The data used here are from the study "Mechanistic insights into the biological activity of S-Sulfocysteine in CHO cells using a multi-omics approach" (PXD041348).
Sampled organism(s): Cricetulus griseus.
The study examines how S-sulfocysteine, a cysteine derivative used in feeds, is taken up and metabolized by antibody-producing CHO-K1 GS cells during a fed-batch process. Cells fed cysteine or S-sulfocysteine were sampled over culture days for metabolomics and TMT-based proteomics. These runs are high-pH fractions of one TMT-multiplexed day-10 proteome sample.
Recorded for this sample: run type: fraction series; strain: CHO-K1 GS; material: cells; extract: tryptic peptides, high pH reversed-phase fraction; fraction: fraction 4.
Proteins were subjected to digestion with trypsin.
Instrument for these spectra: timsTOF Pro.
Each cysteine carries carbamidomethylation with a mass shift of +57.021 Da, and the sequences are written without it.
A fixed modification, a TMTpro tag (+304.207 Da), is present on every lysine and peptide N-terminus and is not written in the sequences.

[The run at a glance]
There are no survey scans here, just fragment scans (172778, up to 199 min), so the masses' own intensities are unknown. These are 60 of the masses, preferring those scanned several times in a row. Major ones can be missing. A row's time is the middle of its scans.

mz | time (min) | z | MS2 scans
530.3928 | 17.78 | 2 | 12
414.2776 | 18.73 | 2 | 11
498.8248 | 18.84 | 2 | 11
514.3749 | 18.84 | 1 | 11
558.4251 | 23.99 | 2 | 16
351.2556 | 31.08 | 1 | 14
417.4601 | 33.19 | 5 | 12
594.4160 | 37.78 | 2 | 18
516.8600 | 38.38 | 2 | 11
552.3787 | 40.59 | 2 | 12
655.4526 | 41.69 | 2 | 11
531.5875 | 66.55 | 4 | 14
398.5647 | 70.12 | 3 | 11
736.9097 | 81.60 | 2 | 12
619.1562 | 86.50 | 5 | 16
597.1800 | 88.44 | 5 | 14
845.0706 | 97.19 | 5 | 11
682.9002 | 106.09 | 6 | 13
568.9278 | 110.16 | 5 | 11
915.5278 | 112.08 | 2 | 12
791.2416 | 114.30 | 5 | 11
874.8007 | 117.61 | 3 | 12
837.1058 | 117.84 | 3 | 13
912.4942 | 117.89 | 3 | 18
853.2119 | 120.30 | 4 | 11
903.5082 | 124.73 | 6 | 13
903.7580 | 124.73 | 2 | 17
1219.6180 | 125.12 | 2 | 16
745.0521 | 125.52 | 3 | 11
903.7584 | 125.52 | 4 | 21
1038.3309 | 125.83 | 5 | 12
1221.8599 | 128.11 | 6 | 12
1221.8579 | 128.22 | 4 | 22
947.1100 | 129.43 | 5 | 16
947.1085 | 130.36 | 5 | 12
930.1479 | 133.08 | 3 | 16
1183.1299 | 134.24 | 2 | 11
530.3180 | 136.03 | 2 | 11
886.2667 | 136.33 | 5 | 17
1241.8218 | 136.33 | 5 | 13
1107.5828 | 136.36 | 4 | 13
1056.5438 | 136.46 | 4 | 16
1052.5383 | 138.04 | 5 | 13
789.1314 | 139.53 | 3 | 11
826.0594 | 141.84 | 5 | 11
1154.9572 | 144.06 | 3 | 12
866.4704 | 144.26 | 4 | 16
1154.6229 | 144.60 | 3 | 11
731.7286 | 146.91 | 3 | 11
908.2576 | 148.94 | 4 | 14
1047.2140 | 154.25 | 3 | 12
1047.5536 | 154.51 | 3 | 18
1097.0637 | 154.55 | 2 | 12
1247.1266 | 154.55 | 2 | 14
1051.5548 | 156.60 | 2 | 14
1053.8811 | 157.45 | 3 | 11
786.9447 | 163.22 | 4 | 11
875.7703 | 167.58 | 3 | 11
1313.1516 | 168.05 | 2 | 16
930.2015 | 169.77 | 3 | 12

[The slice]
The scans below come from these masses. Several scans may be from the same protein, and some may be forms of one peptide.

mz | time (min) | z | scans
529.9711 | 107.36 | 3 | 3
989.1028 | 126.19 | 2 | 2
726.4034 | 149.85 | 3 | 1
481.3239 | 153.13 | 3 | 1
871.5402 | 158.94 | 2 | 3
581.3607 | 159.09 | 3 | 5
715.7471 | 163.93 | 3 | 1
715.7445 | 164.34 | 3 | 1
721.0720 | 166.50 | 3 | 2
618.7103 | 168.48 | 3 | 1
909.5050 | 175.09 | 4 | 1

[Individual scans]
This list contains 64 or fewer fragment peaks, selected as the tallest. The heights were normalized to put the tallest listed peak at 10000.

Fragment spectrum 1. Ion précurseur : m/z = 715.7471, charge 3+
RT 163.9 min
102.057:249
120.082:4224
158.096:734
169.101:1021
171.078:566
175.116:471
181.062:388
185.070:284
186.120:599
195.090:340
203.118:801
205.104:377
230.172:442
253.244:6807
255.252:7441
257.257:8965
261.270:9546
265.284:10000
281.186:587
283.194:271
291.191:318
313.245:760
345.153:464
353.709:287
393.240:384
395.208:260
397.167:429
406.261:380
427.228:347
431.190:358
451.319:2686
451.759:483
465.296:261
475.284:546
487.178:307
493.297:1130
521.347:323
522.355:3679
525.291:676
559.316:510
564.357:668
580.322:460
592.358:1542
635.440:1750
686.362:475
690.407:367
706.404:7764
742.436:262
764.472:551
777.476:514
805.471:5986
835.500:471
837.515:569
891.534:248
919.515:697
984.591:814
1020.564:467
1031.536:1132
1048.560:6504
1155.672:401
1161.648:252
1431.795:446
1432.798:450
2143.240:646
Annotation:
| m/z | ion |
|---|---|
| 451.319 | y1 +K |
| 522.355 | y2 +A |
| 635.440 | y3 +I |
| 837.515 | y5 +MA |
| 984.591 | y6 +F |
| 406.261 | b1 +T |
| 493.297 | b2 +S |
| 592.358 | b3 +V |
| 706.404 | b4 +N |
| 805.471 | b5 +V |
| 919.515 | b6 +N |
| 1048.560 | b7 +E |
| 1161.648 | b8 +I |
| 475.284 | b2-H2O |
| 1031.536 | b7-NH3 |
| 465.296 | a2 |
| 777.476 | a5 |
| 1020.564 | a7 |
| 427.228 | internal VNVN |
| 120.082 | Imm-F |
Sequence: TSVNVNEIFMAIAK (0.99)
Protein: a variant or close relative of small monomeric GTPase (Rab5c, G3HLW5)

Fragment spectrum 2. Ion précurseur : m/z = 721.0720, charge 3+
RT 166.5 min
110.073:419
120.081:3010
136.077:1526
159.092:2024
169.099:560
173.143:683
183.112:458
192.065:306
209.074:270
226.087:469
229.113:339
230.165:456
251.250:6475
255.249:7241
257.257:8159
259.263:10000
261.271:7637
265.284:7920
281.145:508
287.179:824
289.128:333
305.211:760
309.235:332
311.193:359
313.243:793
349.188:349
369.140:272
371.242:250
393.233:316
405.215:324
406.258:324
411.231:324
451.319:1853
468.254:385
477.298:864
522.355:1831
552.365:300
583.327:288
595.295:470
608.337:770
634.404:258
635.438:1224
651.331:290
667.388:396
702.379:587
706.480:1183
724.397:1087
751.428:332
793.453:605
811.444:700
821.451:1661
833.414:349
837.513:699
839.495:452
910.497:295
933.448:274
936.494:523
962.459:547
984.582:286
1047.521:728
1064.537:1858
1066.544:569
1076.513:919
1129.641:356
Annotation:
| m/z | ion |
|---|---|
| 451.319 | y1 +K |
| 522.355 | y2 +A |
| 635.438 | y3 +I |
| 706.480 | y4 +A |
| 837.513 | y5 +M |
| 984.582 | y6 +F |
| 406.258 | b1 +T |
| 477.298 | b2 +A |
| 608.337 | b3 +M |
| 821.451 | b5 +NV |
| 1064.537 | b7 +NE |
| 793.453 | a5 |
| 120.081 | Imm-F |
| 305.211 | tag ion |
Sequence: TAMNVNEIFMAIAK (0.99)
Protein: small monomeric GTPase (Rab5c, G3HLW5)

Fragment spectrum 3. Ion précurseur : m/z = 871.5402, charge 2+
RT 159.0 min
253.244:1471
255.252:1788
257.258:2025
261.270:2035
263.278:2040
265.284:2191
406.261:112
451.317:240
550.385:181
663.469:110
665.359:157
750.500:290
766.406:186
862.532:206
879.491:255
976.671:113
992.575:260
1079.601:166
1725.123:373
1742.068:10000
Annotation:
| m/z | ion |
|---|---|
| 451.317 | y1 +K |
| 550.385 | y2 +V |
| 663.469 | y3 +L |
| 750.500 | y4 +S |
| 976.671 | y6 +LL |
| 406.261 | b1 +T |
| 665.359 | b3 +MQ |
| 766.406 | b4 +T |
| 879.491 | b5 +L |
| 992.575 | b6 +L |
| 1079.601 | b7 +S |
| 862.532 | precursor-H2O++ |
| 1742.068 | precursor |
Sequence: TMQTLLSLVK (0.90)
Protein: Hypoxanthine-guanine phosphoribosyltransferase (HPRT1, P00494)

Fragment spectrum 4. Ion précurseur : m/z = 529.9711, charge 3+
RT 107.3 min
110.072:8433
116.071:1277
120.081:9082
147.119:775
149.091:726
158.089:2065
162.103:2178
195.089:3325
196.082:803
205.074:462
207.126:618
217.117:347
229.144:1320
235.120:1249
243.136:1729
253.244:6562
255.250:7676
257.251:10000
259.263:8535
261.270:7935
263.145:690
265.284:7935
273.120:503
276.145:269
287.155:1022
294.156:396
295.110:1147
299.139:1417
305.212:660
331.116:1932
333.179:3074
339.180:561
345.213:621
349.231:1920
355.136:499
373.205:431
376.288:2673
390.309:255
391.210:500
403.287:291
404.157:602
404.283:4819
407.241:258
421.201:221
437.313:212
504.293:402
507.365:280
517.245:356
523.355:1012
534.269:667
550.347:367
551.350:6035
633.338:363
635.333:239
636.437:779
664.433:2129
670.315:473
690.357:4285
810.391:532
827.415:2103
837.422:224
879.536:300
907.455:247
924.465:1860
Annotation:
| m/z | ion |
|---|---|
| 534.269 | y4 |
| 633.338 | y5 +V |
| 690.357 | y6 +G |
| 827.415 | y7 +H |
| 924.465 | y8 +P |
| 404.283 | b1 +V |
| 551.350 | b2 +F |
| 664.433 | b3 +I |
| 273.120 | y2-NH3 |
| 404.157 | y3-NH3 |
| 517.245 | y4-NH3 |
| 810.391 | y7-NH3 |
| 376.288 | a1 |
| 523.355 | a2 |
| 636.437 | a3 |
| 294.156 | internal HGV |
| 391.210 | internal PHGV |
| 407.241 | internal HGVI |
| 504.293 | internal PHGVI |
| 635.333 | internal PHGVIM |
| 110.072 | Imm-H |
| 120.081 | Imm-F |
| 305.212 | tag ion |
Sequence: VFIPHGVIMDR (0.99)
Protein: Hypoxanthine-guanine phosphoribosyltransferase (HPRT1, P00494)

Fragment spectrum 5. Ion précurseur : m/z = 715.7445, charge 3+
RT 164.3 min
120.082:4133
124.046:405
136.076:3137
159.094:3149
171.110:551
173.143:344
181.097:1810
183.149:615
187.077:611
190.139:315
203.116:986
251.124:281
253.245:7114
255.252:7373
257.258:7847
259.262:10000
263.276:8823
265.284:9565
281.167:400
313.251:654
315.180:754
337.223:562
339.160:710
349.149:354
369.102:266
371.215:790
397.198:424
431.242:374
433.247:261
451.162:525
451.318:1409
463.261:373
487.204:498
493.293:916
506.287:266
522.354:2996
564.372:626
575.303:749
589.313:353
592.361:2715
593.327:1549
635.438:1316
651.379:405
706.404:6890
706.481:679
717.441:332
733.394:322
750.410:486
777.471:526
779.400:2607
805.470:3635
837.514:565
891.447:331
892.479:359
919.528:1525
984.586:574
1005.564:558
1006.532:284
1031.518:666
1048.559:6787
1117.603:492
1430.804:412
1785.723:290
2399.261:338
The same precursor as scan 1 and at about the same time. Recurring here: that scan's b5, b6, b7, y1, y2, y3, y5 and y6.
Annotation:
| m/z | ion |
|---|---|
| 451.318 | y1 +K |
| 522.354 | y2 +A |
| 635.438 | y3 +I |
| 706.481 | y4 +A |
| 837.514 | y5 +M |
| 984.586 | y6 +F |
| 493.293 | b2 +TS |
| 592.361 | b3 +V |
| 706.404 | b4 +N |
| 805.470 | b5 +V |
| 919.528 | b6 +N |
| 1048.559 | b7 +E |
| 1031.518 | b7-NH3 |
| 564.372 | a3 |
| 120.082 | Imm-F |
Sequence: TSVNVNEIFMAIAK (0.99)
Protein: a variant or close relative of small monomeric GTPase (Rab5c, G3HLW5)

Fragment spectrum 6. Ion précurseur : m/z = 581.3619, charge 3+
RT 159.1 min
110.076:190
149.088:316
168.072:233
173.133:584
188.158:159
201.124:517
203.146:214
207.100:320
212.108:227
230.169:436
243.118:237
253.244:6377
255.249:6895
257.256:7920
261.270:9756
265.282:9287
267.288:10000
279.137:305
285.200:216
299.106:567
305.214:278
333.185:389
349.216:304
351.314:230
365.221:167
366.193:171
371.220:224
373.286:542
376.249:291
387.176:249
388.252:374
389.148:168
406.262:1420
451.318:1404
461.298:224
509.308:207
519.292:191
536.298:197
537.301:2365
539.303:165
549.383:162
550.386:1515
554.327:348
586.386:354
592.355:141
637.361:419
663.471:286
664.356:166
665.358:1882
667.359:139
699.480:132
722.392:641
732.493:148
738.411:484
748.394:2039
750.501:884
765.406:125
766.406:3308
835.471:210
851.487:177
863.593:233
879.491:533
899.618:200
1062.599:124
The same neutral mass as scan 3, at another charge and at about the same time. Shared peaks include scan 3's b1, b3, b4, b5, y1, y2, y3 and y4.
Annotation:
| m/z | ion |
|---|---|
| 451.318 | y1 +K |
| 550.386 | y2 +V |
| 663.471 | y3 +L |
| 750.501 | y4 +S |
| 863.593 | y5 +L |
| 406.262 | b1 +T |
| 537.301 | b2 +M |
| 665.358 | b3 +Q |
| 766.406 | b4 +T |
| 879.491 | b5 +L |
| 732.493 | y4-H2O |
| 519.292 | b2-H2O |
| 748.394 | b4-H2O |
| 509.308 | a2 |
| 637.361 | a3 |
| 738.411 | a4 |
| 305.214 | tag ion |
Sequence: TMQTLLSLVK (0.99)
Protein: Hypoxanthine-guanine phosphoribosyltransferase (HPRT1, P00494)

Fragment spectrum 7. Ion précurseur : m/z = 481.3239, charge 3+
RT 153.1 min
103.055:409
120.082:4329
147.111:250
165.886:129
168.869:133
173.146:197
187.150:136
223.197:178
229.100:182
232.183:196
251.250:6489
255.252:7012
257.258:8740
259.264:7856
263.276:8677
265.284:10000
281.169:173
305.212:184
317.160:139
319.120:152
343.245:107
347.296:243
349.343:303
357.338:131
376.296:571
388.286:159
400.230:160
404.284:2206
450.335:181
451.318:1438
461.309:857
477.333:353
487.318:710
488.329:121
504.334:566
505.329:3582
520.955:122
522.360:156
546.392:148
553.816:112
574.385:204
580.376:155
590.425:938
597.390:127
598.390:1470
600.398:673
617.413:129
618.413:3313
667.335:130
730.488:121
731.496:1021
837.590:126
Annotation:
| m/z | ion |
|---|---|
| 451.318 | y1 +K |
| 598.390 | y2 +F |
| 404.284 | b1 +V |
| 505.329 | b2 +T |
| 618.413 | b3 +L |
| 731.496 | b4 +L |
| 580.376 | y2-H2O |
| 487.318 | b2-H2O |
| 600.398 | b3-H2O |
| 477.333 | a2 |
| 120.082 | Imm-F |
| 305.212 | tag ion |
Sequence: VTLLLFK (0.85) or VTLIIFK (0.10)
Leucine and isoleucine cannot be told apart here.
Protein: EKC/KEOPS complex subunit TPRKB (Tprkb, A0A9J7H8Z7)

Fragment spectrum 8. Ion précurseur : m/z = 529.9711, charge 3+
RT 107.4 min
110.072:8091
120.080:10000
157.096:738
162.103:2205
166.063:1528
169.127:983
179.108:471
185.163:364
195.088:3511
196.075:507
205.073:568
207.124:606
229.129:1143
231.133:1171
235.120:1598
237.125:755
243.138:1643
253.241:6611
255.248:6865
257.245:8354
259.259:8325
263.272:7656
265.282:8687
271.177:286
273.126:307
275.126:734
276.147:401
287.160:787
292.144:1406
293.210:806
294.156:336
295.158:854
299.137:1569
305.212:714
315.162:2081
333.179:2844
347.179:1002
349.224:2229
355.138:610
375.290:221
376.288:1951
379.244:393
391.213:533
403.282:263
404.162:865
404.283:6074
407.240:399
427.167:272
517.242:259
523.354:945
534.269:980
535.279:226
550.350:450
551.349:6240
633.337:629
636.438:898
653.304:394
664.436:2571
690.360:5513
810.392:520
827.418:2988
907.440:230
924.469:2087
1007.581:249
The same precursor as scan 4 and at about the same time. The peaks in common include scan 4's b1, b2, b3, y4, y5, y6, y7 and y8.
Annotation:
| m/z | ion |
|---|---|
| 534.269 | y4 |
| 633.337 | y5 +V |
| 690.360 | y6 +G |
| 827.418 | y7 +H |
| 924.469 | y8 +P |
| 404.283 | b1 +V |
| 551.349 | b2 +F |
| 664.436 | b3 +I |
| 404.162 | y3-NH3 |
| 517.242 | y4-NH3 |
| 810.392 | y7-NH3 |
| 907.440 | y8-NH3 |
| 376.288 | a1 |
| 523.354 | a2 |
| 636.438 | a3 |
| 294.156 | internal HGV |
| 407.240 | internal HGVI |
| 110.072 | Imm-H |
| 120.080 | Imm-F |
| 305.212 | tag ion |
Sequence: VFIPHGVIMDR (0.99)
Protein: Hypoxanthine-guanine phosphoribosyltransferase (HPRT1, P00494)

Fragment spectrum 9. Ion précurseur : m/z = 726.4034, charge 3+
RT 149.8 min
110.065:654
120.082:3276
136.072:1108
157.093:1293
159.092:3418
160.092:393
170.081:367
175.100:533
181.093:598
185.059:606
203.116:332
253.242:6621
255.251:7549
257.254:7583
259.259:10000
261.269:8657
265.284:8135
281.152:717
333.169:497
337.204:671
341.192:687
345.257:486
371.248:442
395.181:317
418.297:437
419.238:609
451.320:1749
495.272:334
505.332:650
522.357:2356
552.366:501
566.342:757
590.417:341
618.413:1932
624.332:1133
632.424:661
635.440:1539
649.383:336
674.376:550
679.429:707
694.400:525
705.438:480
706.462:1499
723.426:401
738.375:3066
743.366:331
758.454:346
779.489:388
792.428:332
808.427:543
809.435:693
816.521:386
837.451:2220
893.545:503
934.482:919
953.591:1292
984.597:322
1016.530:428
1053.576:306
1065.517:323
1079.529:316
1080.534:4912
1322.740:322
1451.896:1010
Relative to scan 2, the neutral mass is about 15.99 Da heavier. Shared peaks include scan 2's y1, y2, y3 and y6. Shifted by that mass: that scan's b3 to 624.332, b5 to 837.451, b7 to 1080.534.
Annotation:
| m/z | ion |
|---|---|
| 451.320 | y1 +K |
| 522.357 | y2 +A |
| 635.440 | y3 +I |
| 984.597 | y6 +FMA |
| 624.332 | b3 +TAM[Oxidation] |
| 738.375 | b4 +N |
| 837.451 | b5 +V |
| 1080.534 | b7 +NE |
| 505.332 | y2-NH3 |
| 618.413 | y3-NH3 |
| 1322.740 | y9-H2O |
| 674.376 | b4-CH4SO |
| 1016.530 | b7-CH4SO |
| 120.082 | Imm-F |
Sequence: TAM[Oxidation]NVNEIFMAIAK (0.99)
Protein: small monomeric GTPase (Rab5c, G3HLW5)

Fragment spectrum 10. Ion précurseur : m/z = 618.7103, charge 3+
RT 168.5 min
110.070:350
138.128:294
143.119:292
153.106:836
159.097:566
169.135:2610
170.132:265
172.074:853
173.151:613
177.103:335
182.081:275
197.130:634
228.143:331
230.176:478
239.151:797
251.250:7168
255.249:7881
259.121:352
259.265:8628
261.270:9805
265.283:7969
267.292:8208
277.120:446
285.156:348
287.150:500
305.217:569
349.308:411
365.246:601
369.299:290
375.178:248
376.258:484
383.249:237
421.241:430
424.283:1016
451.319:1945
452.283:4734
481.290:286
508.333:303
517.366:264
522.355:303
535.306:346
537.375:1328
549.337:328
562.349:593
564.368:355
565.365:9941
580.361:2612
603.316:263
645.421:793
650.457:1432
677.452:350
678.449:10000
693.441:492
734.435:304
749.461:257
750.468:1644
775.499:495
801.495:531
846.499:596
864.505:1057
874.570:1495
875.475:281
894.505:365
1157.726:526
Annotation: none made
Sequence: unidentified
Seems to contain ions of: FLIPVLNGLEK (3+, m/z 617.72): y1 451.319, b2 565.365, y2 580.361, b3 678.449, y4 750.468, b4 775.499, y5 864.505, b5 874.570

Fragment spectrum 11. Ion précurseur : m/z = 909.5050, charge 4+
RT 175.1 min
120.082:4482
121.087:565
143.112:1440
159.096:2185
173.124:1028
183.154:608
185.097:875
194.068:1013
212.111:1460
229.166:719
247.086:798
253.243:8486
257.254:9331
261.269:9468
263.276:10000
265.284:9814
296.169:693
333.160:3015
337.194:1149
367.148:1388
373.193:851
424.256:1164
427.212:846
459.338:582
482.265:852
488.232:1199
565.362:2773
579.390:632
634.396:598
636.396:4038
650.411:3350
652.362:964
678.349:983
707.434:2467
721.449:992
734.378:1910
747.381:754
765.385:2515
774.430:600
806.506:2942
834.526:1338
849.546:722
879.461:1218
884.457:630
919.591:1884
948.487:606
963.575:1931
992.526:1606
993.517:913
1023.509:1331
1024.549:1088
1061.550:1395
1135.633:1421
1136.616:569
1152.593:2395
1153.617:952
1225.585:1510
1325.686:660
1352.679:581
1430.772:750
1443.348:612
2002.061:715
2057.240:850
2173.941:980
Annotation:
| m/z | ion |
|---|---|
| 565.362 | y2 +NK |
| 636.396 | y3 +A |
| 707.434 | y4 +A |
| 806.506 | y5 +V |
| 919.591 | y6 +L |
| 678.349 | b4 |
| 765.385 | b5 +S |
| 992.526 | b7 +IN |
| 1352.679 | b10 +CSL |
| 747.381 | b5-H2O |
| 120.082 | Imm-F |
| 121.087 | Imm-F 13C |
Sequence: AMNGSINCSLINPNVIIDPFQILVAANK (0.90)
Protein: EKC/KEOPS complex subunit TPRKB (Tprkb, A0A9J7H8Z7)

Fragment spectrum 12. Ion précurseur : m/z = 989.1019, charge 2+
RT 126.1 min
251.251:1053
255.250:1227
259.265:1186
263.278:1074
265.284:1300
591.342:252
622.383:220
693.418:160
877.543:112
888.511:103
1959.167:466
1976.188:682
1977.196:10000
Annotation:
| m/z | ion |
|---|---|
| 622.383 | y3 +GNK |
| 693.418 | y4 +A |
| 877.543 | y6 +AL |
| 591.342 | b3 +QAS |
| 888.511 | b6 +PSI |
| 1977.196 | precursor |
Sequence: QASPSIVIALAGNK (0.90)
Protein: a variant or close relative of small monomeric GTPase (Rab5c, G3HLW5)

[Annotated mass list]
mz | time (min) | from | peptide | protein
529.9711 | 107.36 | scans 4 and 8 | VFIPHGVIMDR | HPRT1
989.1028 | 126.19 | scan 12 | QASPSIVIALAGNK | a variant or close relative of Rab5c
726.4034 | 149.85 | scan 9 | TAM[Oxidation]NVNEIFMAIAK | Rab5c
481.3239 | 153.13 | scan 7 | VTLLLFK | Tprkb
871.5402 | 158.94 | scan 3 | TMQTLLSLVK | HPRT1
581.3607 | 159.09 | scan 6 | TMQTLLSLVK | HPRT1
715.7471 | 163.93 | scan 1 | TSVNVNEIFMAIAK | a variant or close relative of Rab5c
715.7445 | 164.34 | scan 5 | TSVNVNEIFMAIAK | a variant or close relative of Rab5c
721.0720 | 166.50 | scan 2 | TAMNVNEIFMAIAK | Rab5c
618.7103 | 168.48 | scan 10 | no label | -
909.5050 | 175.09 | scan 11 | AMNGSINCSLINPNVIIDPFQILVAANK | Tprkb

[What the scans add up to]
- Scans 1, 2, 5, 9 and 12: 3 peptides of small monomeric GTPase (Rab5c, G3HLW5) or of its close relatives.
- Scans 3, 4, 6 and 8: 2 peptides of Hypoxanthine-guanine phosphoribosyltransferase (HPRT1, P00494). These scans cover residues 35-45 and 142-151 of its 218 residues.
- Scans 7 and 11: 2 peptides of EKC/KEOPS complex subunit TPRKB (Tprkb, A0A9J7H8Z7). These scans cover residues 47-53 and 65-92 of its 203 residues.